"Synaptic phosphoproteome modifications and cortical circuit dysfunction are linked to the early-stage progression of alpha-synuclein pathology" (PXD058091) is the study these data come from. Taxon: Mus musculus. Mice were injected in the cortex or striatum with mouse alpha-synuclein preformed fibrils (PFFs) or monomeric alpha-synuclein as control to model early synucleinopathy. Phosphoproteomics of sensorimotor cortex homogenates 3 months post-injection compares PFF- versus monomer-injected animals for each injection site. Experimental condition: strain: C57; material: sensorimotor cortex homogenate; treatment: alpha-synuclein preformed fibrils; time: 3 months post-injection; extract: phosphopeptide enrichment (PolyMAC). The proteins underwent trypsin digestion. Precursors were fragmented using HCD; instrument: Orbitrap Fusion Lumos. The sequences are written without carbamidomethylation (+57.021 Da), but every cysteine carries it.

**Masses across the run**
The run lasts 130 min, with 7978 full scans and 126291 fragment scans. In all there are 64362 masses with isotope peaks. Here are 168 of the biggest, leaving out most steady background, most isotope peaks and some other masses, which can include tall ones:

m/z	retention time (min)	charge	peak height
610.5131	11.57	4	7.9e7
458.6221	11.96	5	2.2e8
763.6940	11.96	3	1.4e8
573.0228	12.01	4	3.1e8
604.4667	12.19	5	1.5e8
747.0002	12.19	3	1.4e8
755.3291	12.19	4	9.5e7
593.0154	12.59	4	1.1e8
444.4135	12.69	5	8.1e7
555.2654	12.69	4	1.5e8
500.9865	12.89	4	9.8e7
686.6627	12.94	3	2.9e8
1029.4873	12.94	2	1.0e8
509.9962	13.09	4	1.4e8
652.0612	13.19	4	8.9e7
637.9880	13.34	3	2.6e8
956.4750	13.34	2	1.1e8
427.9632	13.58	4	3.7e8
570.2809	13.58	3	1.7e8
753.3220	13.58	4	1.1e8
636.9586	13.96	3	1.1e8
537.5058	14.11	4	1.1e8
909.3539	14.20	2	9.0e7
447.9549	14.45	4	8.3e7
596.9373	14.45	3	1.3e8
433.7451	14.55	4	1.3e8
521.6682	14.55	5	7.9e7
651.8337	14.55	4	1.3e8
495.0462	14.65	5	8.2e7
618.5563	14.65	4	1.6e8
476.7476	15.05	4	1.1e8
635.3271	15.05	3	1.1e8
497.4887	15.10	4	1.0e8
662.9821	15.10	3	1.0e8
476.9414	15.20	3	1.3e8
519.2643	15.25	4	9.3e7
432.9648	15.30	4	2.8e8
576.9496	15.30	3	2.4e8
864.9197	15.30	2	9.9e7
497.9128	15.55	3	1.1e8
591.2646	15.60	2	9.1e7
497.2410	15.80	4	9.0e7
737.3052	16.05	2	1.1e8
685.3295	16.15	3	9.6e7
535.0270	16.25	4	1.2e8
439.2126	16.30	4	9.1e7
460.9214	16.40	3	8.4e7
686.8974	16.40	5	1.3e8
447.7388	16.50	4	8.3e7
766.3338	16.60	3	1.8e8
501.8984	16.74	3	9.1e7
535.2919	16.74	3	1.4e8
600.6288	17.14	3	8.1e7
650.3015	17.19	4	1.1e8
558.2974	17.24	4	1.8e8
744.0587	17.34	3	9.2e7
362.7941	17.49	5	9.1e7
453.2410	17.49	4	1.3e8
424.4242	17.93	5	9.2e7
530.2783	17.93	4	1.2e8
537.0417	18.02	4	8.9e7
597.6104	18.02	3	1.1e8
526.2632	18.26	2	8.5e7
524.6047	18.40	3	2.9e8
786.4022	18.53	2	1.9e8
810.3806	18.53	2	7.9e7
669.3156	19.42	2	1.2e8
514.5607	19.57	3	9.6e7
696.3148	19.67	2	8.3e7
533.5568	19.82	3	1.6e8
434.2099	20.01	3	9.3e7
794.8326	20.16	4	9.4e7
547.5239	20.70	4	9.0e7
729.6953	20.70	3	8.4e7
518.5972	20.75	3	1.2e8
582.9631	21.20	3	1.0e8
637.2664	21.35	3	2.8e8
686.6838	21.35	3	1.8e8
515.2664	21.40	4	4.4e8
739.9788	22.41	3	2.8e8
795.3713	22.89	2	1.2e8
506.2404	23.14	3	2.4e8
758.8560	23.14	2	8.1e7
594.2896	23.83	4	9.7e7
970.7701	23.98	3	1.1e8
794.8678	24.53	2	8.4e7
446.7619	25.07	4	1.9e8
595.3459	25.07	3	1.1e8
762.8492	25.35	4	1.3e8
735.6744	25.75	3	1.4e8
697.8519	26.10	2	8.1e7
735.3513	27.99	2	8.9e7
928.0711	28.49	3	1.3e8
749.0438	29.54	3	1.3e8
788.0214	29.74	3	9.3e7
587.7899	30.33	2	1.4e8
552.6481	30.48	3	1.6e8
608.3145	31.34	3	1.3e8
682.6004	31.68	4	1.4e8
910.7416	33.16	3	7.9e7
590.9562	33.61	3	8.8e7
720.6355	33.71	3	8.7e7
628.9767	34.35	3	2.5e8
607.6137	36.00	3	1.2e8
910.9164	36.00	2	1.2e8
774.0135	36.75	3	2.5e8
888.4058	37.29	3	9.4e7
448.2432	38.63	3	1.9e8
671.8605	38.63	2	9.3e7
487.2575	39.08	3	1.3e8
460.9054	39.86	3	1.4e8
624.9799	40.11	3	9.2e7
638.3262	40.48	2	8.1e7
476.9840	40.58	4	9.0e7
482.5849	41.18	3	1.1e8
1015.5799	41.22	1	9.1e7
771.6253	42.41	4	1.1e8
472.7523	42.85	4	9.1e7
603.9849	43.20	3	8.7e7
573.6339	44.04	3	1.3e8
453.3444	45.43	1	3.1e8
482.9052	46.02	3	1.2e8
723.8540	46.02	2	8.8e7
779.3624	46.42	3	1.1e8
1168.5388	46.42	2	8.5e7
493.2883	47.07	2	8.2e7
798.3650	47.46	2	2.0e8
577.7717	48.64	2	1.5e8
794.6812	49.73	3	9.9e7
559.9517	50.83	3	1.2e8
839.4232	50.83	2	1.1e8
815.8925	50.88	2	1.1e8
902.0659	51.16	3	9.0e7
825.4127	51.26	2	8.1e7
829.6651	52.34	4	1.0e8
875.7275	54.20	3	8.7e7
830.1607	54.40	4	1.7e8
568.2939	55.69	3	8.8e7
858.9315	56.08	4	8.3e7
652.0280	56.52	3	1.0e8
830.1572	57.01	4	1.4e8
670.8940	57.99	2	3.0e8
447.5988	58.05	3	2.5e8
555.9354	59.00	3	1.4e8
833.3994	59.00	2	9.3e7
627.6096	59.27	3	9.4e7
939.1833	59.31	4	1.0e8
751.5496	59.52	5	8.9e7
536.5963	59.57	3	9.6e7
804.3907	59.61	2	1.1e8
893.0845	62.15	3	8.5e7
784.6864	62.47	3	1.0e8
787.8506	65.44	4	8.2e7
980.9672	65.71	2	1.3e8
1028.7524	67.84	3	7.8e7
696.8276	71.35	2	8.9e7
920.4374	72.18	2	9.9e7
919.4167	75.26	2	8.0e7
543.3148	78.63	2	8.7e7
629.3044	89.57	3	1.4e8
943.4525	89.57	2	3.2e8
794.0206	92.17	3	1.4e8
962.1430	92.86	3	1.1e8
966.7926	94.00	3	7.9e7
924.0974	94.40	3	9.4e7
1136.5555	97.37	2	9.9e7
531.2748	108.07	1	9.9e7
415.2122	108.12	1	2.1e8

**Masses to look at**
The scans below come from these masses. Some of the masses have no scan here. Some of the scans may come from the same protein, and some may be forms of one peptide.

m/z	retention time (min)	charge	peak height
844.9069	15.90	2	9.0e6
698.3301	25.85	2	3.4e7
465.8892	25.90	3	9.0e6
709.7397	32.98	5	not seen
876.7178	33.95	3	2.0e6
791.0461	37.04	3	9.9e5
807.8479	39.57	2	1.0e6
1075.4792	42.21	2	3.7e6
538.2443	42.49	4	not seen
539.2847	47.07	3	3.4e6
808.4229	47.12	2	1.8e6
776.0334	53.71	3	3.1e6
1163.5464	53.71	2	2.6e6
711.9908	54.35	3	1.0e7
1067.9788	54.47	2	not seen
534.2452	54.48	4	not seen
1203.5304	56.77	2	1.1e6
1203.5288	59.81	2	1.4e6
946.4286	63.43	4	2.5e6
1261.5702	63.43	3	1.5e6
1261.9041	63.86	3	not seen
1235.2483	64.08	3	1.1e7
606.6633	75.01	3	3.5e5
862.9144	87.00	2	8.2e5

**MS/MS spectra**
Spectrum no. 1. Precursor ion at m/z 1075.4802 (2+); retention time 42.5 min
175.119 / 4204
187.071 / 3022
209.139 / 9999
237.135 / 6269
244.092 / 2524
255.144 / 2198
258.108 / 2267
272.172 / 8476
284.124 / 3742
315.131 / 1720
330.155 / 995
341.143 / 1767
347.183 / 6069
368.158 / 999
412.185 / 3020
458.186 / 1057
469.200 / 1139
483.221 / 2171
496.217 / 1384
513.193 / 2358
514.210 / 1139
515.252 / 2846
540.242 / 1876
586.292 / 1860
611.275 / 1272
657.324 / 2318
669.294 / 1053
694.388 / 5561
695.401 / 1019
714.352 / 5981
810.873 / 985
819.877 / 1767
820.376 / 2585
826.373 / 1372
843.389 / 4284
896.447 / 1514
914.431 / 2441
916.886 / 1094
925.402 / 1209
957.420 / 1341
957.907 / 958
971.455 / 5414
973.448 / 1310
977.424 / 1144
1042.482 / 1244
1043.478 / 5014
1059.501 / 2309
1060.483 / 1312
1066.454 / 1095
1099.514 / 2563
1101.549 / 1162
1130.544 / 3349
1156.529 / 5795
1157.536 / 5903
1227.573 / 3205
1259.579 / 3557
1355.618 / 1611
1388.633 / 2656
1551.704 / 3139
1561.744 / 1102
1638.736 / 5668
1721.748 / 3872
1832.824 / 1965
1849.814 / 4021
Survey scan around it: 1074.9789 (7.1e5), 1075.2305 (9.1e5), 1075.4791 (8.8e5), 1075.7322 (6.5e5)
Fragment ions: 175.119 = y1, 209.139 = a2, 237.135 = b2, 347.183 = b3-H2O, 694.388 = y5, 896.447 = y7, 957.420 = y15^2, 1042.482 = y8-NH3, 1043.478 = parent-CH4SO^2, 1059.501 = y8, 1130.544 = y9, 1259.579 = y10, 1388.633 = y11, 1551.704 = y12, 1849.814 = y15-CH4SO
Best hit: HVQSM[Oxidation]YEEAYSDYLKDR, probability 99%

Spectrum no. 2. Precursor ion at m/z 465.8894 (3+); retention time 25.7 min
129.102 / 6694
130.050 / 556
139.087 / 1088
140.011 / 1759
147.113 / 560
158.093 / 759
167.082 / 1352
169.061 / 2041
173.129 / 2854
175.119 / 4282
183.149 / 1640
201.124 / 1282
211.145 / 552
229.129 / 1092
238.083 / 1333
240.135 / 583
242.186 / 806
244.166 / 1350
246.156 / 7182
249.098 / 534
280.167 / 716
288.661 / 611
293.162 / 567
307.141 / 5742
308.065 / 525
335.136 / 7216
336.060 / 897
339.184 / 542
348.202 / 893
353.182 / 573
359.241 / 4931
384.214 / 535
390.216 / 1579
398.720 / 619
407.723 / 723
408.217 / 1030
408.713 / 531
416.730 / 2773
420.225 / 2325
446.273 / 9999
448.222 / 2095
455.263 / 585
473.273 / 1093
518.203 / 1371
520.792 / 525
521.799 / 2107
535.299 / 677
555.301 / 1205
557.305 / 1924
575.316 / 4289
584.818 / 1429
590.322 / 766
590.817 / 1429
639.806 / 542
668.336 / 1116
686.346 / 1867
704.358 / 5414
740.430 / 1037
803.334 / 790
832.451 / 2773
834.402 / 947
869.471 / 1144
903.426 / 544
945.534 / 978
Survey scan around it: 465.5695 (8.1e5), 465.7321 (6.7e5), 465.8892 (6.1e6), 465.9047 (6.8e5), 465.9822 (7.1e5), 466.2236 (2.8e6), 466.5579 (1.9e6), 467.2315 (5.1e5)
Fragment ions: 158.093 = y1-NH3, 169.061 = b2-H2O, 173.129 = int(SL-CO), 175.119 = y1, 183.149 = int(PL-CO), 201.124 = int(SL), 211.145 = int(PL), 229.129 = y2-NH3, 242.186 = int(LK), 246.156 = y2, 336.060 = b3-H2O, 348.202 = y9^3, 359.241 = y3, 407.723 = y7-H2O^2, 408.217 = y7-NH3^2, 416.730 = y7^2, 446.273 = y4, 473.273 = y8^2, 521.799 = y9^2, 557.305 = y5-H2O, 575.316 = y5, 584.818 = y11-H3PO4^2, 686.346 = y6-H2O, 704.358 = y6, 803.334 = b7-H2O, 832.451 = y7, 945.534 = y8
Best hit: EGS[Phospho]PLKEESLAR, probability 99%

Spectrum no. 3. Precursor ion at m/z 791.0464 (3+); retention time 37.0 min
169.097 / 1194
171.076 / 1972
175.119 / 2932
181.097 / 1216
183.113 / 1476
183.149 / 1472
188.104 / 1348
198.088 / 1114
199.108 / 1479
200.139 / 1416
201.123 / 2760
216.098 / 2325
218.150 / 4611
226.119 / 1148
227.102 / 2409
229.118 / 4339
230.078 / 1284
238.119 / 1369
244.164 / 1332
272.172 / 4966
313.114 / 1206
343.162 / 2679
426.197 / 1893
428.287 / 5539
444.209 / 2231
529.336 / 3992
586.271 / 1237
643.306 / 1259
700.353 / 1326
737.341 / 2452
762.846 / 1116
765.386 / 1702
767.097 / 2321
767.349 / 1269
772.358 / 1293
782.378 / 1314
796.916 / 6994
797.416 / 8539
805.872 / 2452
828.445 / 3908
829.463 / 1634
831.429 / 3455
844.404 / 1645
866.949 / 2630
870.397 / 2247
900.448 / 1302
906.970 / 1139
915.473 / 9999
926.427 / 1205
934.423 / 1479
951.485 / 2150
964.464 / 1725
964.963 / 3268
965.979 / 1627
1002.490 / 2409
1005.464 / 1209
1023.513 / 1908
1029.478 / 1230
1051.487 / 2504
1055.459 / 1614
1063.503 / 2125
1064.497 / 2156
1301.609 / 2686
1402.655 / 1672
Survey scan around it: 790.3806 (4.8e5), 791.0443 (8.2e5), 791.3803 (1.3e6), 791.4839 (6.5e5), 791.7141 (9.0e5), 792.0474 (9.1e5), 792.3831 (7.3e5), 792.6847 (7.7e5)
Fragment ions: 169.097 = int(PA), 181.097 = int(TP-H2O), 188.104 = int(NT-CO), 198.088 = int(NT-H2O), 199.108 = int(TP), 200.139 = y2-H2O, 201.123 = a2, 216.098 = int(NT), 218.150 = y2, 227.102 = int(EP), 229.118 = b2, 230.078 = int(DN), 343.162 = b3, 426.197 = b4-H2O, 428.287 = y4, 444.209 = b4, 529.336 = y5, 796.916 = y15^2, 797.416 = y15^2 M+1, 828.445 = y8, 831.429 = y16-H3PO4^2, 866.949 = y17-H3PO4^2, 915.473 = y18-H3PO4^2, 964.464 = y18^2, 964.963 = y18^2 M+1, 1063.503 = y20-NH3^2
Best hit: LDNTPAS[Phospho]PPRSPTEPSDTPIAK, probability 90%

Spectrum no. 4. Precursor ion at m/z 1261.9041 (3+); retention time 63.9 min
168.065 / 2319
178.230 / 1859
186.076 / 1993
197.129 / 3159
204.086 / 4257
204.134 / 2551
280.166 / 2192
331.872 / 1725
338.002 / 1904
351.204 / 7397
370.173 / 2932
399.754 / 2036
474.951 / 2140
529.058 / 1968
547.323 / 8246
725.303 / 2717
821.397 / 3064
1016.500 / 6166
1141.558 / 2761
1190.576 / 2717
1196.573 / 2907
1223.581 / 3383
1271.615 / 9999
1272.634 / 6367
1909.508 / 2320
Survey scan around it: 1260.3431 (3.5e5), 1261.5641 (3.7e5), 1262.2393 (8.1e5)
Fragment ions: 204.134 = y2, 351.204 = y3, 370.173 = int(PGSQ), 547.323 = y5, 1016.500 = y9, 1271.615 = y12
Best hit: EGS[Phospho]PLKEESLAREDS[Phospho]PLGSPGSQPGTPDEQPVFGK via the M+1 peak, probability 15%; else EGSPLKEESLAREDS[Phospho]PLGS[Phospho]PGSQPGTPDEQPVFGK via the M+1 peak, probability 10%; else EGS[Phospho]PLKEESLAREDSPLGS[Phospho]PGSQPGTPDEQPVFGK via the M+1 peak, probability 10%
Too few site-determining ions to place the modification firmly.

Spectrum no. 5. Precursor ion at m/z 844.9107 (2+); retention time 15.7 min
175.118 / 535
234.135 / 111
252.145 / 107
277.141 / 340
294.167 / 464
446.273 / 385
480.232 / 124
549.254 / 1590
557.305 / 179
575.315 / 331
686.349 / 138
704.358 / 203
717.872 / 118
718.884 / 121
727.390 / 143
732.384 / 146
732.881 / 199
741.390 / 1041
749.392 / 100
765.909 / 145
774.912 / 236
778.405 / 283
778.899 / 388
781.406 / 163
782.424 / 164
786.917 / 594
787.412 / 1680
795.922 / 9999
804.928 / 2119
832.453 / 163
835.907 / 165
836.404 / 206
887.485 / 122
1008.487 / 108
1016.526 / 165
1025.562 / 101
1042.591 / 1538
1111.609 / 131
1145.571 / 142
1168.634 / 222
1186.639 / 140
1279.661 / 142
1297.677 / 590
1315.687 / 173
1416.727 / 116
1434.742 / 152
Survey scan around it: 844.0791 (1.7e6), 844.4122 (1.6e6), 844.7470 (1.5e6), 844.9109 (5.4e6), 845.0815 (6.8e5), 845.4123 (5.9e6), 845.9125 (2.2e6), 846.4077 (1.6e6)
Against scan 2, the neutral mass is about 293.16 Da heavier. Shared peaks include scan 2's y1, y4, y5, y6 and y7.
Fragment ions: 175.118 = y1, 277.141 = b2-NH3, 294.167 = b2, 446.273 = y4, 480.232 = b4, 549.254 = b5-H3PO4, 557.305 = y5-H2O, 575.315 = y5, 686.349 = y6-H2O, 704.358 = y6, 727.390 = y13-H3PO4^2, 795.922 = parent-H3PO4^2, 832.453 = y7, 835.907 = parent-H2O^2, 836.404 = parent-NH3^2, 887.485 = b8-H3PO4, 1016.526 = b9-H3PO4, 1025.562 = y9-NH3, 1042.591 = y9, 1111.609 = y10-H3PO4, 1145.571 = b10-H3PO4, 1168.634 = y11-H3PO4, 1297.677 = y12-H3PO4, 1416.727 = b13-H3PO4
Best hit: HREGS[Phospho]PLKEESLAR, probability 99%

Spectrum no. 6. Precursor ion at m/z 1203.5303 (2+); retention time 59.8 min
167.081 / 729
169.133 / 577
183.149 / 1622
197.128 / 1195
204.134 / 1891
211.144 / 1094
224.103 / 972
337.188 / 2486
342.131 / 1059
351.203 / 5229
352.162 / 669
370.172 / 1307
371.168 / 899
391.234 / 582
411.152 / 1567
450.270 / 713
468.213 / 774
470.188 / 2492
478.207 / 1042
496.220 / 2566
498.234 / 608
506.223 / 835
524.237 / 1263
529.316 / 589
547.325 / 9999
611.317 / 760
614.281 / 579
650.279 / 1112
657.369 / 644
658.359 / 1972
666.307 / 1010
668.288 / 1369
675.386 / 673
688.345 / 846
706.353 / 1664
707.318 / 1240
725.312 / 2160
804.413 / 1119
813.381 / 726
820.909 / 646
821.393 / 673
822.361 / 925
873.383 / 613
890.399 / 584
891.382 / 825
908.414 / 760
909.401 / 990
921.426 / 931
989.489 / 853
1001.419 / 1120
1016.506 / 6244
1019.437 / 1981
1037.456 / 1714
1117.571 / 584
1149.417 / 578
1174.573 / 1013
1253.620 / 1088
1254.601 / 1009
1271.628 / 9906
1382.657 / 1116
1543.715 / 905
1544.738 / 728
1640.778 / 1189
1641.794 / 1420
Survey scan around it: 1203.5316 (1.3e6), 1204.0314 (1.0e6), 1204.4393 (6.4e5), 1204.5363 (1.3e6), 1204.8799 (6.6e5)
Fragment ions: 169.133 = int(PV-CO), 183.149 = int(PL-CO), 197.128 = int(PV), 204.134 = y2, 211.144 = int(PL), 342.131 = int(PDE), 351.203 = y3, 370.172 = int(PGSQ), 411.152 = b4-H2O, 450.270 = y4, 468.213 = int(PGTPD), 470.188 = int(PDEQ), 524.237 = b5-H2O, 547.325 = y5, 658.359 = y6-NH3, 666.307 = int(PDEQPV), 668.288 = b7-H3PO4, 675.386 = y6, 804.413 = y7, 820.909 = y16^2, 822.361 = b9-H3PO4, 909.401 = b10-H3PO4, 1016.506 = y9, 1037.456 = b11-H3PO4, 1117.571 = y10, 1174.573 = y11, 1253.620 = y12-H2O, 1254.601 = y12-NH3, 1271.628 = y12, 1382.657 = y13-NH3, 1543.715 = y15, 1640.778 = y16, 1641.794 = y16 M+1
Best hit: EDSPLGS[Phospho]PGSQPGTPDEQPVFGK, probability 70%; else EDS[Phospho]PLGSPGSQPGTPDEQPVFGK, probability 25%
Too few site-determining ions to place the modification firmly.

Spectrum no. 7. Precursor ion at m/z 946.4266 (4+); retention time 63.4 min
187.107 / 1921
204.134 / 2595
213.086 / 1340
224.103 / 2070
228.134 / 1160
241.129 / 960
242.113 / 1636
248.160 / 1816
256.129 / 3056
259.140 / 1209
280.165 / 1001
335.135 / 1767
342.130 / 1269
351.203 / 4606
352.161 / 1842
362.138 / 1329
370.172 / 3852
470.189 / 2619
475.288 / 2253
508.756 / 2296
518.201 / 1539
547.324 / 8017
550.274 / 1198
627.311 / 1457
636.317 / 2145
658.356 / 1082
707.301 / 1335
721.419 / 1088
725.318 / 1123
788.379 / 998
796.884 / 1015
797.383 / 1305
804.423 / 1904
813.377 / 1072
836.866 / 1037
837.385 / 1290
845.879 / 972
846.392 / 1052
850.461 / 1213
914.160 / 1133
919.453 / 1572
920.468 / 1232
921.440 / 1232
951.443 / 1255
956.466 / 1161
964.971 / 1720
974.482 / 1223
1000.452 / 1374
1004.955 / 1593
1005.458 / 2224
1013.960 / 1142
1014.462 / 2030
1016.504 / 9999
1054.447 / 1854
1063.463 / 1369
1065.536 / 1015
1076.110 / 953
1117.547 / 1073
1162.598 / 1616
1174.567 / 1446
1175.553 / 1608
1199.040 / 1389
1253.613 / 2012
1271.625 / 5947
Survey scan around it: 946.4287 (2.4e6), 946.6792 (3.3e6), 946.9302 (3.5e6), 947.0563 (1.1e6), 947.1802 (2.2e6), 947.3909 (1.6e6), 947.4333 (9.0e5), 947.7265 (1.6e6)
Fragment ions: 187.107 = y2-NH3, 204.134 = y2, 213.086 = int(PD), 224.103 = int(GSP-H2O), 242.113 = int(GSP), 256.129 = int(PGT), 342.130 = int(PDE), 351.203 = y3, 370.172 = int(PGSQ), 470.189 = int(PDEQ), 508.756 = y9^2, 547.324 = y5, 550.274 = y10-H2O^2, 627.311 = y12-H2O^2, 636.317 = y12^2, 658.356 = y6-NH3, 804.423 = y7, 914.160 = y34^4, 919.453 = y8, 1016.504 = y9, 1117.547 = y10, 1174.567 = y11, 1253.613 = y12-H2O, 1271.625 = y12
Best hit: EGS[Phospho]PLKEESLAREDS[Phospho]PLGSPGSQPGTPDEQPVFGK, probability 45%; else EGS[Phospho]PLKEES[Phospho]LAREDSPLGSPGSQPGTPDEQPVFGK, probability 15%; else EGSPLKEES[Phospho]LAREDS[Phospho]PLGSPGSQPGTPDEQPVFGK, probability 10%; else EGS[Phospho]PLKEESLAREDSPLGS[Phospho]PGSQPGTPDEQPVFGK, probability 10%
Too few site-determining ions to place the modification firmly.

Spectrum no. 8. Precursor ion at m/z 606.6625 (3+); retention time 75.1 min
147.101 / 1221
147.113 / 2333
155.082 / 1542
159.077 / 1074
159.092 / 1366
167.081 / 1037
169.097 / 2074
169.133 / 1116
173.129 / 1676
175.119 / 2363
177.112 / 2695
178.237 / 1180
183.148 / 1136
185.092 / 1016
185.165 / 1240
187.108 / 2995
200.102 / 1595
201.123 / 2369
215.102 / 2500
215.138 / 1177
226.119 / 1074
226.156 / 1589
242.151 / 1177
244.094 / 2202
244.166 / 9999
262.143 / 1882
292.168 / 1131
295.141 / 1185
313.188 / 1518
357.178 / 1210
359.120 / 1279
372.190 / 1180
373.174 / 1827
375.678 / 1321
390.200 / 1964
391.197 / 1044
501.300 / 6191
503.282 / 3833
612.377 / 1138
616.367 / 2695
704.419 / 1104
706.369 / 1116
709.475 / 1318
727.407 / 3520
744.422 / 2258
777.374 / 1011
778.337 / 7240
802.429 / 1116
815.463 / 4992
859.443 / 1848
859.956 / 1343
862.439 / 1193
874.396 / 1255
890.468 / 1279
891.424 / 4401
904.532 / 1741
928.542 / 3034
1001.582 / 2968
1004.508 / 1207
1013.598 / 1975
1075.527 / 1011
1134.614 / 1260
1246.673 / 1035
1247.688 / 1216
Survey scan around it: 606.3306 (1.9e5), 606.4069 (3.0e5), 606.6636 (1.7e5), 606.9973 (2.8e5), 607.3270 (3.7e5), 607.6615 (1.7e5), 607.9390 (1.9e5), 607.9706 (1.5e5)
Fragment ions: none
Best hit: none found

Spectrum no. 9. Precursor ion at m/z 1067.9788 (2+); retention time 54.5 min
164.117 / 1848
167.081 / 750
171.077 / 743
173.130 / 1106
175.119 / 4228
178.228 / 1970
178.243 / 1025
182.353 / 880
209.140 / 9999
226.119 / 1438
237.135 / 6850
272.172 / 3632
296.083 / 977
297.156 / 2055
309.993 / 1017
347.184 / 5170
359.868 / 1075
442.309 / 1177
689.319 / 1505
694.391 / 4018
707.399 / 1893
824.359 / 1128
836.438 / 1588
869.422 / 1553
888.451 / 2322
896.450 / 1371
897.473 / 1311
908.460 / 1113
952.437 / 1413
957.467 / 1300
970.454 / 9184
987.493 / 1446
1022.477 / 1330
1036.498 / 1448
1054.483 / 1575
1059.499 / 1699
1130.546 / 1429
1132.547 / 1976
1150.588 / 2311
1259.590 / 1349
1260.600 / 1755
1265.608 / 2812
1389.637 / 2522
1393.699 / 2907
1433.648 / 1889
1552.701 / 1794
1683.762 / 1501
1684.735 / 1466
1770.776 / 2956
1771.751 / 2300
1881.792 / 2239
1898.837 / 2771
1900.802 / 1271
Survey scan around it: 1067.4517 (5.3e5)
Fragment ions: 175.119 = y1, 209.140 = a2, 237.135 = b2, 347.184 = b3-H2O, 694.391 = y5, 896.450 = y7, 1130.546 = y9, 1259.590 = y10, 1260.600 = y10 M+1
Best hit: HVQSMYEEAYSDYLKDR via the M+1 peak, probability 80%; else HVQ[Deamidated]SMYEEAYSDYLKDR, probability 10%
The extra dalton could be deamidation or an isotope peak.

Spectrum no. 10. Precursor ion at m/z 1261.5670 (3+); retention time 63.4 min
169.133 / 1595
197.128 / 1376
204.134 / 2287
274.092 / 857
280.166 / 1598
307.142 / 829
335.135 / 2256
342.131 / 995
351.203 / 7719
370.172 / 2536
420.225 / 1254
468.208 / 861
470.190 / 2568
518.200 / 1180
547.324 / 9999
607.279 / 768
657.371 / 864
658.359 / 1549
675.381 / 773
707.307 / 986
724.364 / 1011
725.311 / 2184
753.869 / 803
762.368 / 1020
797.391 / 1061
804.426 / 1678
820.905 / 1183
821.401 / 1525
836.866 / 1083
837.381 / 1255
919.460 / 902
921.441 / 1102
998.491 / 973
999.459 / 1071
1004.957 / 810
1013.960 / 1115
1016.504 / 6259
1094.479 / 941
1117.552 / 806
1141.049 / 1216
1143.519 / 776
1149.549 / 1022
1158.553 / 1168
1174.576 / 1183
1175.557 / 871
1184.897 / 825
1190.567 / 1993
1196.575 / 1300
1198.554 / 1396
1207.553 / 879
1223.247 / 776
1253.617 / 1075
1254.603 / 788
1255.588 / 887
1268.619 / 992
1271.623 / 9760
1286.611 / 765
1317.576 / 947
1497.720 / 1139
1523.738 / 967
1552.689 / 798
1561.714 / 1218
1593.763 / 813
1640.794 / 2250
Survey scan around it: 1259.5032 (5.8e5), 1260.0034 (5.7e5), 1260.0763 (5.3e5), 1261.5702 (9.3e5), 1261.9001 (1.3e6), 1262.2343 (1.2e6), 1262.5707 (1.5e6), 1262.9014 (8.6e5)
Fragment ions: 169.133 = int(PV-CO), 197.128 = int(PV), 204.134 = y2, 342.131 = int(PDE), 351.203 = y3, 370.172 = int(PGSQ), 468.208 = int(PGTPD), 470.190 = int(PDEQ), 547.324 = y5, 658.359 = y6-NH3, 675.381 = y6, 762.368 = b14-H3PO4^2, 804.426 = y7, 820.905 = y16^2, 821.401 = y16^2 M+1, 919.460 = y8, 998.491 = y9-H2O, 1016.504 = y9, 1117.552 = y10, 1143.519 = b22-H3PO4^2, 1174.576 = y11, 1207.553 = b23-H3PO4^2, 1253.617 = y12-H2O, 1254.603 = y12-NH3, 1271.623 = y12, 1523.738 = b14-H3PO4, 1640.794 = y16
Best hit: EGS[Phospho]PLKEESLAREDS[Phospho]PLGSPGSQPGTPDEQPVFGK, probability 45%; else EGS[Phospho]PLKEESLAREDSPLGS[Phospho]PGSQPGTPDEQPVFGK, probability 30%; else EGSPLKEES[Phospho]LAREDS[Phospho]PLGSPGSQPGTPDEQPVFGK, probability 10%; else EGSPLKEES[Phospho]LAREDSPLGS[Phospho]PGSQPGTPDEQPVFGK, probability 5%
Too few site-determining ions to place the modification firmly.

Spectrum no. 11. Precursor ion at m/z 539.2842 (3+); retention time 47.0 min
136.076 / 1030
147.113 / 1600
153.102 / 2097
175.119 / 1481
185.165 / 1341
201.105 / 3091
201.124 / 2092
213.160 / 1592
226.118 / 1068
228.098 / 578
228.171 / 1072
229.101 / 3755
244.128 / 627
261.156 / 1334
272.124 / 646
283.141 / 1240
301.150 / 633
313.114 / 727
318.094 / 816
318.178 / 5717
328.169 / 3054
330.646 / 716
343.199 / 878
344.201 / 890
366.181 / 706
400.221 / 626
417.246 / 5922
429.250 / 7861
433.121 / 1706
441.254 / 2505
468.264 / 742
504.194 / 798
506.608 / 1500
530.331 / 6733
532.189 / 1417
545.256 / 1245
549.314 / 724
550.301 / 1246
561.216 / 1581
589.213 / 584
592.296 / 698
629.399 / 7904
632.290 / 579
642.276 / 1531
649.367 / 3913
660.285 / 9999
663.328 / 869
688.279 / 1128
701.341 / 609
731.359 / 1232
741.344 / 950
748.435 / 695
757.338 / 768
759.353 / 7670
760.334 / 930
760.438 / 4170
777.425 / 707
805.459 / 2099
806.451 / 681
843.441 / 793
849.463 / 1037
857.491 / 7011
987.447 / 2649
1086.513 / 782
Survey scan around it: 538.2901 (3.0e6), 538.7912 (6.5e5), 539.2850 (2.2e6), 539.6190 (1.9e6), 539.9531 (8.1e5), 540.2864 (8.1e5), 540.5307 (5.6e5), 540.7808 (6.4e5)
Fragment ions: 147.113 = y1, 185.165 = int(VL-CO), 201.105 = int(PM-CO), 213.160 = int(VL), 228.171 = b2, 229.101 = int(PM), 244.128 = y2-NH3, 261.156 = y2, 301.150 = y3-NH3, 318.094 = int(DSD), 318.178 = y3, 328.169 = int(VPM), 330.646 = b6^2, 343.199 = b3, 344.201 = int(MVL), 400.221 = y4-NH3, 417.246 = y4, 429.250 = y8^2, 433.121 = int(DSDD), 441.254 = int(PMVL), 530.331 = y5, 545.256 = b5, 629.399 = y6, 632.290 = a6, 642.276 = b6-H2O, 660.285 = b6, 731.359 = a7, 741.344 = b7-H2O, 759.353 = b7, 760.438 = y7, 857.491 = y8, 987.447 = b9, 1086.513 = b10
Best hit: VKDSDDVPMVLVGNK, probability 99%
Probable co-eluting peptide: DGTGVVEFVR (2+, m/z 539.78): 175.119 = y1, 550.301 = y4, 649.367 = y5, 748.435 = y6, 805.459 = y7

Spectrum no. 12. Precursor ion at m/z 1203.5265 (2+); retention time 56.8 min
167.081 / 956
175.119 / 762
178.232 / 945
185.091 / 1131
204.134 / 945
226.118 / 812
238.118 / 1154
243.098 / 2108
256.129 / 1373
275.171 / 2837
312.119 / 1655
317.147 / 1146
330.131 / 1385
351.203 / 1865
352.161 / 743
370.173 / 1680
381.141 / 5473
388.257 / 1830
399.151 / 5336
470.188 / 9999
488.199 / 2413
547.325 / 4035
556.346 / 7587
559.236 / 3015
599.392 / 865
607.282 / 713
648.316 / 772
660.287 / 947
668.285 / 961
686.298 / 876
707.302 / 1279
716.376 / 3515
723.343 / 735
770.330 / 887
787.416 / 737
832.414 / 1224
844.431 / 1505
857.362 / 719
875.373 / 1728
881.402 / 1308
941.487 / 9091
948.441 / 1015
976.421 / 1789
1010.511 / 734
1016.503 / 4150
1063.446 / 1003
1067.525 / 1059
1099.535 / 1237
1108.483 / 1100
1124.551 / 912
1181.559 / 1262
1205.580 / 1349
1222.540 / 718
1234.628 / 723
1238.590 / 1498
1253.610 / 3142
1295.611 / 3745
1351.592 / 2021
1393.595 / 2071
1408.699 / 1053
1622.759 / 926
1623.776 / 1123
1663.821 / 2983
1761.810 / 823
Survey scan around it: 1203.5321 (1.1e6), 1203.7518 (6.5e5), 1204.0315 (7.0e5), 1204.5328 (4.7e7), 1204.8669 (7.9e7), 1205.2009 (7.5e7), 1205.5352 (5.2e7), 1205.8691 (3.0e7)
Fragment ions: 204.134 = y2, 351.203 = y3, 547.325 = y5, 668.285 = b7-H2O, 686.298 = b7, 1016.503 = y9, 1099.535 = y10-H3PO4, 1253.610 = y12-H3PO4, 1351.592 = y12
Best hit: EDSPLGSPGSQPGT[Phospho]PDEQPVFGK, probability 90%

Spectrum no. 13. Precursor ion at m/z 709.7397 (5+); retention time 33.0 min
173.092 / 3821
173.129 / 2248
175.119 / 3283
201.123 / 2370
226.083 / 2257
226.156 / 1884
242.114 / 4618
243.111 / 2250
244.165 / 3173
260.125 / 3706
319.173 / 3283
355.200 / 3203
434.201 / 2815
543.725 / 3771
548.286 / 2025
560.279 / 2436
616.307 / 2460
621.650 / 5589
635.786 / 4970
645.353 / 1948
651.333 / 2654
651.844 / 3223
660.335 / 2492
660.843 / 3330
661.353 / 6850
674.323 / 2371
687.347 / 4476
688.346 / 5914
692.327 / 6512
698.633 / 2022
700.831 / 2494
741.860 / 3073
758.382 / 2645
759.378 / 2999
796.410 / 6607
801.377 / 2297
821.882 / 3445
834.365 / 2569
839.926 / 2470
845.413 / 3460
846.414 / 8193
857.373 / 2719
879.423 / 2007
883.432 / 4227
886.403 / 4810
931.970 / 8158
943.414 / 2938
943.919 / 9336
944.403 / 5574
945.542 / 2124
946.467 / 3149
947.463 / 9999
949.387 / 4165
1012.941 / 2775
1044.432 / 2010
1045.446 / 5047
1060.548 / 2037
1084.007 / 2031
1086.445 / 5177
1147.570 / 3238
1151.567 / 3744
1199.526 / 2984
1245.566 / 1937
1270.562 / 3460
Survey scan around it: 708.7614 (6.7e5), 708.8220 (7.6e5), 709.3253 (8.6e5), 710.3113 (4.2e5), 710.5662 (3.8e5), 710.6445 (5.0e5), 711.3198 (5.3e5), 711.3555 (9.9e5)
Fragment ions: 226.156 = y2-H2O, 244.165 = y2, 560.279 = y16^3, 621.650 = y18^3, 660.335 = y12-NH3^2, 796.410 = y15^2, 839.926 = y16^2, 883.432 = y17^2, 931.970 = y18^2, 1151.567 = y10, 1245.566 = b25^2
Best hit: KYSSPVSEQDSGLDGMPSSPASGKPDSEHVDKPK via the M+1 peak, probability 60%

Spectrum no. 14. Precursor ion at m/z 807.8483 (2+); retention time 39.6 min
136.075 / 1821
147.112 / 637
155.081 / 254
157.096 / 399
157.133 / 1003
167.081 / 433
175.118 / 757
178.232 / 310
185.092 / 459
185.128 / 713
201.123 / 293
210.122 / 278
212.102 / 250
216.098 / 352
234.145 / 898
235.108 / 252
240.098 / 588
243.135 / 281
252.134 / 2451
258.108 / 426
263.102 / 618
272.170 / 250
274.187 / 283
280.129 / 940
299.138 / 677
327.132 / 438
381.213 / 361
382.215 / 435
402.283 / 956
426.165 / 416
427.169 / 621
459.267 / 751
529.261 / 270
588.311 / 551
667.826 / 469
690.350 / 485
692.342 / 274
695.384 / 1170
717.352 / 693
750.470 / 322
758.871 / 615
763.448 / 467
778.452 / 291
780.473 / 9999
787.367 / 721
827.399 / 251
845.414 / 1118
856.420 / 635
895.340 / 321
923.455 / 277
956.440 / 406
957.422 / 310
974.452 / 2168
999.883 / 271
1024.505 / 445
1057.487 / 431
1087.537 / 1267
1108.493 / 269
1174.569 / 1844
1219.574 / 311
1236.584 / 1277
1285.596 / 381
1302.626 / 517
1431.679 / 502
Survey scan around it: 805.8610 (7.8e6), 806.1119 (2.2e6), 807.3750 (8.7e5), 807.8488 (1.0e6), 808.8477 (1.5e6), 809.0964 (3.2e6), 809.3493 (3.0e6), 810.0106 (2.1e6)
Fragment ions: 147.112 = y1, 157.096 = a2, 167.081 = b2-H2O, 185.092 = b2, 234.145 = y2, 529.261 = y10-H3PO4^2, 690.350 = y6, 758.871 = parent-H3PO4^2, 856.420 = y8-H3PO4, 1057.487 = y10-H3PO4
Best hit: SPFQSNPS[Phospho]PEMVSK, probability 70%; else SPFQS[Phospho]NPSPEMVSK, probability 20%
Too few site-determining ions to place the modification firmly.
Probable co-eluting peptide: AIEQSIEQEEGLNR (2+, m/z 808.40): 175.118 = y1, 185.128 = b2, 459.267 = y4, 588.311 = y5, 717.352 = y6, 845.414 = y7, 974.452 = y8, 1087.537 = y9, 1174.569 = y10, 1302.626 = y11, 1431.679 = y12

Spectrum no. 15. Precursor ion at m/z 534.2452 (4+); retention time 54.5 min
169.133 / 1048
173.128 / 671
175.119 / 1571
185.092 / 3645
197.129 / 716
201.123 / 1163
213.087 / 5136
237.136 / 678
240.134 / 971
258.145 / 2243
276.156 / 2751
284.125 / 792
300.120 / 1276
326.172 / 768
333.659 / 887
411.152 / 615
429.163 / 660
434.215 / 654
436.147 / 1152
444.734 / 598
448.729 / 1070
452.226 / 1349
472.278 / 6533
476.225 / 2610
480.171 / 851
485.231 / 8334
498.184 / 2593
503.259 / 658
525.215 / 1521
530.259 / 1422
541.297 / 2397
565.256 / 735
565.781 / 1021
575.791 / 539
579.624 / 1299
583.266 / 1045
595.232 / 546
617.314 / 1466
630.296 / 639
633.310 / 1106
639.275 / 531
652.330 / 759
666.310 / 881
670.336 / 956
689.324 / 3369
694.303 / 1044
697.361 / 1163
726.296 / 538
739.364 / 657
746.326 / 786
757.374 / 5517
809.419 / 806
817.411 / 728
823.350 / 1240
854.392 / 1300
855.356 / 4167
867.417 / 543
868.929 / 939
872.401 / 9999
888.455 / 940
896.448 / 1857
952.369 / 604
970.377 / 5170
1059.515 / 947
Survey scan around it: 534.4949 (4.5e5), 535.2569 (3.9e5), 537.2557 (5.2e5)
Relative to scan 1, the neutral mass is about 15.99 Da lighter. Shared peaks include that scan's b2, y1, y7 and y8.
Fragment ions: 175.119 = y1, 237.136 = b2, 434.215 = b4-H2O, 448.729 = y7^2, 452.226 = b4, 530.259 = y8^2, 565.256 = b5-H2O, 565.781 = y9^2, 583.266 = b5, 630.296 = y10^2, 666.310 = y16^3, 746.326 = b6, 809.419 = y6, 896.448 = y7, 1059.515 = y8
Best hit: HVQSMYEEAYSDYLKDR, probability 90%

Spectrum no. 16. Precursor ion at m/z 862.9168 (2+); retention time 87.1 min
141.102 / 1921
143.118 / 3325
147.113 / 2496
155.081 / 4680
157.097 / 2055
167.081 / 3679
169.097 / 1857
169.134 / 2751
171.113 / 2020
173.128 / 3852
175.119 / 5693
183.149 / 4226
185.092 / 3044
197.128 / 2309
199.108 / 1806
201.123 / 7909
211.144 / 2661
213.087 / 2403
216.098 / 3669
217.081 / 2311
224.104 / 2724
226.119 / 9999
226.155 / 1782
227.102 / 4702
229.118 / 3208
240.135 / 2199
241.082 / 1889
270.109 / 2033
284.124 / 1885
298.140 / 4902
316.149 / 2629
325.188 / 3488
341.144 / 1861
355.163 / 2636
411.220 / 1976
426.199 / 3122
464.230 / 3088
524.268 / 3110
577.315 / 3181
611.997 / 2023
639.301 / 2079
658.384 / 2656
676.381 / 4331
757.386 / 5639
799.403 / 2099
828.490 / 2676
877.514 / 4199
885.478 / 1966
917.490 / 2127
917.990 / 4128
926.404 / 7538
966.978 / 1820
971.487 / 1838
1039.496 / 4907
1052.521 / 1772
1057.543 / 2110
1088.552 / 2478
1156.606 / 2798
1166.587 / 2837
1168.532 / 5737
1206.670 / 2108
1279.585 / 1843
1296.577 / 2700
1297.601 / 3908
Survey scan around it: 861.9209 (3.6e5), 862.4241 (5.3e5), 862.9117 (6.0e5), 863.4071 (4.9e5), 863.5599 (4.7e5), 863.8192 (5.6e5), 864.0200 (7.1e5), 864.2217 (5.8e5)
Fragment ions: 175.119 = y1, 201.123 = a2, 229.118 = b2, 298.140 = b3-H2O, 316.149 = b3, 411.220 = b4-H2O, 524.268 = y4, 639.301 = y5, 926.404 = y8, 1039.496 = y9, 1168.532 = y10, 1279.585 = y11-NH3, 1296.577 = y11
Best hit: DLSLQEISAEDMAFR, probability 99%

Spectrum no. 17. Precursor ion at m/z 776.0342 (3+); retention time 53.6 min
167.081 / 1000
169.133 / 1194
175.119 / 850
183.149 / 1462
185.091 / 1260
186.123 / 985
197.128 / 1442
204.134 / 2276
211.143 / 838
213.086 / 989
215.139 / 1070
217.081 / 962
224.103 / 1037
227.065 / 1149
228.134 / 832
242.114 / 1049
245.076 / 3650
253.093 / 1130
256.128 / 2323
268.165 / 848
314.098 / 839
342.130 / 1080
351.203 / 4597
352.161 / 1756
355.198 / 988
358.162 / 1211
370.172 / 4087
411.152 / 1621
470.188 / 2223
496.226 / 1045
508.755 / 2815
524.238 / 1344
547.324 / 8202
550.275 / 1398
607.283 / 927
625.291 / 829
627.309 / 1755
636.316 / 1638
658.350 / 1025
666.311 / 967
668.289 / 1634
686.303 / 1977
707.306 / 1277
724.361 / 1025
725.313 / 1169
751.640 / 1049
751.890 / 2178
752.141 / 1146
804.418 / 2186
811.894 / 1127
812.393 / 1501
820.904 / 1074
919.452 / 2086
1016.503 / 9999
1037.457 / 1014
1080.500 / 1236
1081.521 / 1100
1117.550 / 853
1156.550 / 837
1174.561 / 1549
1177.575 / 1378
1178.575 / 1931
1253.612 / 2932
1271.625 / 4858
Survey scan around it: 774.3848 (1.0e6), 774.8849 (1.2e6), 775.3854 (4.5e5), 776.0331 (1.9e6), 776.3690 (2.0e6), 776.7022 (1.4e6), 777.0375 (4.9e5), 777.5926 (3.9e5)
Compared with scan 12, this peptide measures about 79.96 Da lighter. Recurring here: scan 12's b7, y2, y3, y5 and y9. Moved by the same mass: that scan's y12 to 1271.625.
Fragment ions: 167.081 = int(SP-H2O), 169.133 = int(PV-CO), 183.149 = int(PL-CO), 185.091 = int(SP), 186.123 = y2-H2O, 197.128 = int(PV), 204.134 = y2, 211.143 = int(PL), 213.086 = int(PD), 217.081 = a2, 224.103 = int(GSP-H2O), 227.065 = b2-H2O, 242.114 = int(GSP), 245.076 = b2, 256.128 = int(PGT), 268.165 = int(PLG), 314.098 = b3-H2O, 342.130 = int(PDE), 351.203 = y3, 355.198 = int(SPLG), 370.172 = int(PGSQ), 411.152 = b4-H2O, 470.188 = int(PDEQ), 508.755 = y9^2, 524.238 = b5-H2O, 547.324 = y5, 550.275 = y10-H2O^2, 627.309 = y12-H2O^2, 636.316 = y12^2, 658.350 = y6-NH3, 666.311 = int(PDEQPV), 668.289 = b7-H2O, 686.303 = b7, 804.418 = y7, 811.894 = y16-H2O^2, 812.393 = y16-NH3^2, 820.904 = y16^2, 919.452 = y8, 1016.503 = y9, 1037.457 = b11-H2O, 1117.550 = y10, 1174.561 = y11, 1253.612 = y12-H2O, 1271.625 = y12
Best hit: EDSPLGSPGSQPGTPDEQPVFGK, probability 99%

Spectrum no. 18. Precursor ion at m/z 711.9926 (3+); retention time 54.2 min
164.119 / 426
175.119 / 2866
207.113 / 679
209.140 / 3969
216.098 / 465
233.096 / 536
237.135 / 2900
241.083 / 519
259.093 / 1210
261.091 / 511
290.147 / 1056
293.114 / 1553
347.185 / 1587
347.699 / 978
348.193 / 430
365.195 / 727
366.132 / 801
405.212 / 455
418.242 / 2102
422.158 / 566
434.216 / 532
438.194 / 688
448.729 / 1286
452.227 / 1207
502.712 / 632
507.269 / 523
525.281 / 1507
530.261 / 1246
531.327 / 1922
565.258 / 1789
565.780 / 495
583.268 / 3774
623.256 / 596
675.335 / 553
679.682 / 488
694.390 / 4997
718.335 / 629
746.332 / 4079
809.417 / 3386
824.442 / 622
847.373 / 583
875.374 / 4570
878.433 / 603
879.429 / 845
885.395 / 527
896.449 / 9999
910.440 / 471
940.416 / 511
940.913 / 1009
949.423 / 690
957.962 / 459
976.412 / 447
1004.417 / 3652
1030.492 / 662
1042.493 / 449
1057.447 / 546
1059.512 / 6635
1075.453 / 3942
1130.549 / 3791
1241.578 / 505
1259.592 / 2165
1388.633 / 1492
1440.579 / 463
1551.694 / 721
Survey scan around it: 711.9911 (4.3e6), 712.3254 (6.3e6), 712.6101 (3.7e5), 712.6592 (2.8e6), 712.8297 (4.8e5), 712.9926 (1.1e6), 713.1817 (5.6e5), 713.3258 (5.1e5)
The same neutral mass as scan 15, at another charge and at about the same time. The peaks in common include that scan's b6, y1, y6, y7, y7^2, y8, y8^2 and y9^2.
Fragment ions: 175.119 = y1, 209.140 = a2, 216.098 = int(QS), 237.135 = b2, 241.083 = int(EE-H2O), 259.093 = int(EE), 290.147 = y2, 293.114 = int(YE), 347.185 = b3-H2O, 347.699 = y5^2, 365.195 = b3, 366.132 = int(YSD), 405.212 = y6^2, 418.242 = y3, 422.158 = int(YEE), 434.216 = b4-H2O, 438.194 = b7^2, 448.729 = y7^2, 452.227 = b4, 502.712 = b8^2, 530.261 = y8^2, 531.327 = y4, 565.258 = b5-H2O, 565.780 = y9^2, 583.268 = b5, 694.390 = y5, 718.335 = a6, 746.332 = b6, 809.417 = y6, 875.374 = b7, 878.433 = y7-H2O, 879.429 = y7-NH3, 885.395 = y14^2, 896.449 = y7, 940.416 = y15-H2O^2, 940.913 = y15-NH3^2, 949.423 = y15^2, 1004.417 = b8, 1042.493 = y8-NH3, 1057.447 = b9-H2O, 1059.512 = y8, 1075.453 = b9, 1130.549 = y9, 1241.578 = y10-H2O, 1259.592 = y10, 1388.633 = y11, 1440.579 = b12, 1551.694 = y12
Best hit: HVQSMYEEAYSDYLKDR, probability 99%

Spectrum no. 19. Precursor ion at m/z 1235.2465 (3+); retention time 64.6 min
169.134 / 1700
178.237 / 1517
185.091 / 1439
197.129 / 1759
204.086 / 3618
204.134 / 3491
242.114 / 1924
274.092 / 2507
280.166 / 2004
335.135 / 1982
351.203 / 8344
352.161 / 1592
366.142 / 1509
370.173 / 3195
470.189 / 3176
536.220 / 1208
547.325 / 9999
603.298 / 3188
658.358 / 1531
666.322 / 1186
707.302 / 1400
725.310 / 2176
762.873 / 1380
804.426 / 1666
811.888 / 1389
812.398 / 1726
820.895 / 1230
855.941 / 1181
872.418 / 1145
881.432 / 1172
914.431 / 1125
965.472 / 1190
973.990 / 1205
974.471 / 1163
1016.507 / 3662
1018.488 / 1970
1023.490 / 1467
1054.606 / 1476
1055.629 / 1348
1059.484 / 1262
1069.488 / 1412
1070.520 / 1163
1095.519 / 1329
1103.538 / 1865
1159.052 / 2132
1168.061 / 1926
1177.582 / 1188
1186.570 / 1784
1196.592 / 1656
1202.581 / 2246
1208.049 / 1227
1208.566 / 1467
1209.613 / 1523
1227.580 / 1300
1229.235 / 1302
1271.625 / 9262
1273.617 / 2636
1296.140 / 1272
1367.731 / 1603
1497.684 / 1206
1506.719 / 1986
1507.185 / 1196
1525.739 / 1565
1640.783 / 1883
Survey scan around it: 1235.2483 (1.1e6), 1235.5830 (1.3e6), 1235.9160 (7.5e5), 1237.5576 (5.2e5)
Fragment ions: 204.134 = y2, 242.114 = int(GSP), 351.203 = y3, 370.173 = int(PGSQ), 470.189 = int(PDEQ), 547.325 = y5, 658.358 = y6-NH3, 804.426 = y7, 811.888 = y16-H2O^2, 820.895 = y16^2, 1016.507 = y9, 1103.538 = b22-H3PO4^2, 1208.049 = b23-NH3^2, 1229.235 = parent-NH3^3, 1271.625 = y12, 1497.684 = y29-NH3^2, 1525.739 = y15-H2O, 1640.783 = y16
Best hit: EGS[Phospho]PLKEESLAREDSPLGSPGSQPGTPDEQPVFGK via the M+1 peak, probability 25%; else EGSPLKEESLAREDS[Phospho]PLGSPGSQPGTPDEQPVFGK via the M+1 peak, probability 20%; else EGSPLKEESLAREDSPLGS[Phospho]PGSQPGTPDEQPVFGK via the M+1 peak, probability 10%
Too few site-determining ions to place the modification firmly.

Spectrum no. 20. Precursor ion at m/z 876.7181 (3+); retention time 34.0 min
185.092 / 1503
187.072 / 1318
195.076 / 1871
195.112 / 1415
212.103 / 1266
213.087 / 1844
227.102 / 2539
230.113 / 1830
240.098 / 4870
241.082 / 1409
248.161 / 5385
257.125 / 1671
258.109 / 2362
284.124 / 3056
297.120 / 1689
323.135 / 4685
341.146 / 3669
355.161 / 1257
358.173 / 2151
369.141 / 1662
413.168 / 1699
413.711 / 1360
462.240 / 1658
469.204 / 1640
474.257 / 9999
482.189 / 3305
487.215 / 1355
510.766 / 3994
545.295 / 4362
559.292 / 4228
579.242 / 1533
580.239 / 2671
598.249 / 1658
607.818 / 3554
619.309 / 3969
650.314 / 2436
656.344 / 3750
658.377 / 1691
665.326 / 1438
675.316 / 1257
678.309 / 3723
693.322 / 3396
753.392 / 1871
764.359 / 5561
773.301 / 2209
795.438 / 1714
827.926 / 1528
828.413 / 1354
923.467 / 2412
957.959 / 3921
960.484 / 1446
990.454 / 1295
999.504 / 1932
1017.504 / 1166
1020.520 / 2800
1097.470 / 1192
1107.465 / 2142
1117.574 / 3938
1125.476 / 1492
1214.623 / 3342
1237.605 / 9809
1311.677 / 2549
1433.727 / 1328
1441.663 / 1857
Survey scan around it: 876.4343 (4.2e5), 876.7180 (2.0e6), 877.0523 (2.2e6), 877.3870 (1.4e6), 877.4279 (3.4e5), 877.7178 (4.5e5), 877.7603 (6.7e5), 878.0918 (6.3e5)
Fragment ions: 213.087 = b2-H2O, 248.161 = y2, 284.124 = int(EPG), 341.146 = b3-H2O, 355.161 = int(QEP), 358.173 = int(TQQ), 413.168 = int(EPGE), 469.204 = b4-H2O, 474.257 = y4, 487.215 = b4, 545.295 = y5, 580.239 = int(PSEEH), 598.249 = b5-H2O, 619.309 = y11^2, 658.377 = y6, 693.322 = int(PSEEHL), 795.438 = y7, 957.959 = y18-H3PO4^2, 1237.605 = y11, 1433.727 = y13
Best hit: ETQQEPGEES[Phospho]PVPSEEHLAPETK, probability 90%

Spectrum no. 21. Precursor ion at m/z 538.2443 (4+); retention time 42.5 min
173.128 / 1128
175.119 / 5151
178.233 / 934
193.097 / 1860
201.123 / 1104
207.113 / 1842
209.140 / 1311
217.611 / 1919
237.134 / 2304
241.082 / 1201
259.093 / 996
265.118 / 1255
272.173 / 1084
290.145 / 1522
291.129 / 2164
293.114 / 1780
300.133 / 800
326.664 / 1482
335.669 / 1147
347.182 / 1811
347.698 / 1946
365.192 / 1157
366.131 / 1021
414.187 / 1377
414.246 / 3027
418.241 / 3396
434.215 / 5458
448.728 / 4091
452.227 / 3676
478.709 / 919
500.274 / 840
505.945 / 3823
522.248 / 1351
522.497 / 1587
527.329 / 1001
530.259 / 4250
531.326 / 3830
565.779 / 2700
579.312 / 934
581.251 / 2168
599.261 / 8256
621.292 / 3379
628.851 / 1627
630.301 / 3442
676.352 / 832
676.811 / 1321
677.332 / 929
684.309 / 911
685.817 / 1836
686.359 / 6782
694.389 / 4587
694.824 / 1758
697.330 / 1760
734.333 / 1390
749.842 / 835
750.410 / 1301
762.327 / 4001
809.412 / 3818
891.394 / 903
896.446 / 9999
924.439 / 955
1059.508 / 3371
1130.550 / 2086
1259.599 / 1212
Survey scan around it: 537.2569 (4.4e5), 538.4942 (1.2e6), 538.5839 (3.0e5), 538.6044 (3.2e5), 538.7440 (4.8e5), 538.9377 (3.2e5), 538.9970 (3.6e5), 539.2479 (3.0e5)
Same neutral mass as scan 1, at another charge and at about the same time. Recurring here: scan 1's b2, y1, y5, y7, y8, y9 and y10.
Fragment ions: 175.119 = y1, 209.140 = a2, 217.611 = b4-H2O^2, 237.134 = b2, 241.082 = int(EE-H2O), 259.093 = int(EE), 265.118 = int(YE-CO), 290.145 = y2, 291.129 = b5-H2O^2, 293.114 = int(YE), 300.133 = b5^2, 347.182 = b3-H2O, 347.698 = y5^2, 365.192 = b3, 366.131 = int(YSD), 418.241 = y3, 434.215 = b4-H2O, 448.728 = y7^2, 452.227 = b4, 522.248 = parent-CH4SO^4, 522.497 = parent-CH4SO^4 M+1, 530.259 = y8^2, 531.326 = y4, 565.779 = y9^2, 581.251 = b5-H2O, 599.261 = b5, 621.292 = y10-H2O^2, 630.301 = y10^2, 685.817 = y11-H2O^2, 694.389 = y5, 694.824 = y11^2, 734.333 = a6, 762.327 = b6, 809.412 = y6, 896.446 = y7, 1059.508 = y8, 1130.550 = y9, 1259.599 = y10
Best hit: HVQSM[Oxidation]YEEAYSDYLKDR, probability 99%

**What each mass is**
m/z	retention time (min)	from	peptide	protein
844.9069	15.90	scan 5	HREGS[Phospho]PLKEESLAR	Ermn
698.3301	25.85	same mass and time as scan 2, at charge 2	EGS[Phospho]PLKEESLAR	Ermn
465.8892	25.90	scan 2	EGS[Phospho]PLKEESLAR	Ermn
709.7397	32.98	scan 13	KYSSPVSEQDSGLDGMPSSPASGKPDSEHVDKPK via the M+1 peak (uncertain)	Sash1, if the peptide is right
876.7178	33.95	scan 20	ETQQEPGEES[Phospho]PVPSEEHLAPETK	Tacc2
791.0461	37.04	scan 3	LDNTPAS[Phospho]PPRSPTEPSDTPIAK	Tacc2
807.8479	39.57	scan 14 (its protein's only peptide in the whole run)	SPFQSNPS[Phospho]PEMVSK (site uncertain)	Arid4b (rests on one peptide)
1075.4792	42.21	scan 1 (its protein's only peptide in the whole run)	HVQSM[Oxidation]YEEAYSDYLKDR	Tspan2 (rests on one peptide)
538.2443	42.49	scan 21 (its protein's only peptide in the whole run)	HVQSM[Oxidation]YEEAYSDYLKDR	Tspan2 (rests on one peptide)
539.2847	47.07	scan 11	VKDSDDVPMVLVGNK	Hras (or a close relative)
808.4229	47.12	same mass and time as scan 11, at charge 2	VKDSDDVPMVLVGNK	Hras (or a close relative)
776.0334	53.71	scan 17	EDSPLGSPGSQPGTPDEQPVFGK	Ermn
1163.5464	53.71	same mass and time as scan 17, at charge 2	EDSPLGSPGSQPGTPDEQPVFGK	Ermn
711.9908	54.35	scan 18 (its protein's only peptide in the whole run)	HVQSMYEEAYSDYLKDR	Tspan2 (rests on one peptide)
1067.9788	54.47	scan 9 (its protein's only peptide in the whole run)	HVQSMYEEAYSDYLKDR via the M+1 peak (uncertain)	Tspan2 (rests on one peptide)
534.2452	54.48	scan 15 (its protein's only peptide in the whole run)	HVQSMYEEAYSDYLKDR	Tspan2 (rests on one peptide)
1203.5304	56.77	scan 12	EDSPLGSPGSQPGT[Phospho]PDEQPVFGK	Ermn
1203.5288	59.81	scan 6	EDSPLGS[Phospho]PGSQPGTPDEQPVFGK (site uncertain)	Ermn
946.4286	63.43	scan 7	EGS[Phospho]PLKEESLAREDS[Phospho]PLGSPGSQPGTPDEQPVFGK (only a guess)	Ermn, if the peptide is right
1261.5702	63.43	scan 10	EGS[Phospho]PLKEESLAREDS[Phospho]PLGSPGSQPGTPDEQPVFGK (site uncertain)	Ermn
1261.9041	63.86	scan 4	EGS[Phospho]PLKEESLAREDS[Phospho]PLGSPGSQPGTPDEQPVFGK via the M+1 peak (only a guess)	Ermn, if the peptide is right
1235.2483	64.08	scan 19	EGS[Phospho]PLKEESLAREDSPLGSPGSQPGTPDEQPVFGK via the M+1 peak (only a guess)	Ermn, if the peptide is right
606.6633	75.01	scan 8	no label	-
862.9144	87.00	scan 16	DLSLQEISAEDMAFR	Ermn

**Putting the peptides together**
- Scans 2, 5, 6, 10, 12, 16 and 17: 5 peptides of Ermin (Ermn, Q5EBJ4). These scans cover residues 96-110 and 207-243 of its 281 residues. Scans 4, 7 and 19 may belong here too.
- Scans 3 and 20: 2 peptides of Transforming acidic coiled-coil-containing protein 2 (Tacc2, Q9JJG0). These scans cover residues 345-367 and 504-525 of its 1149 residues.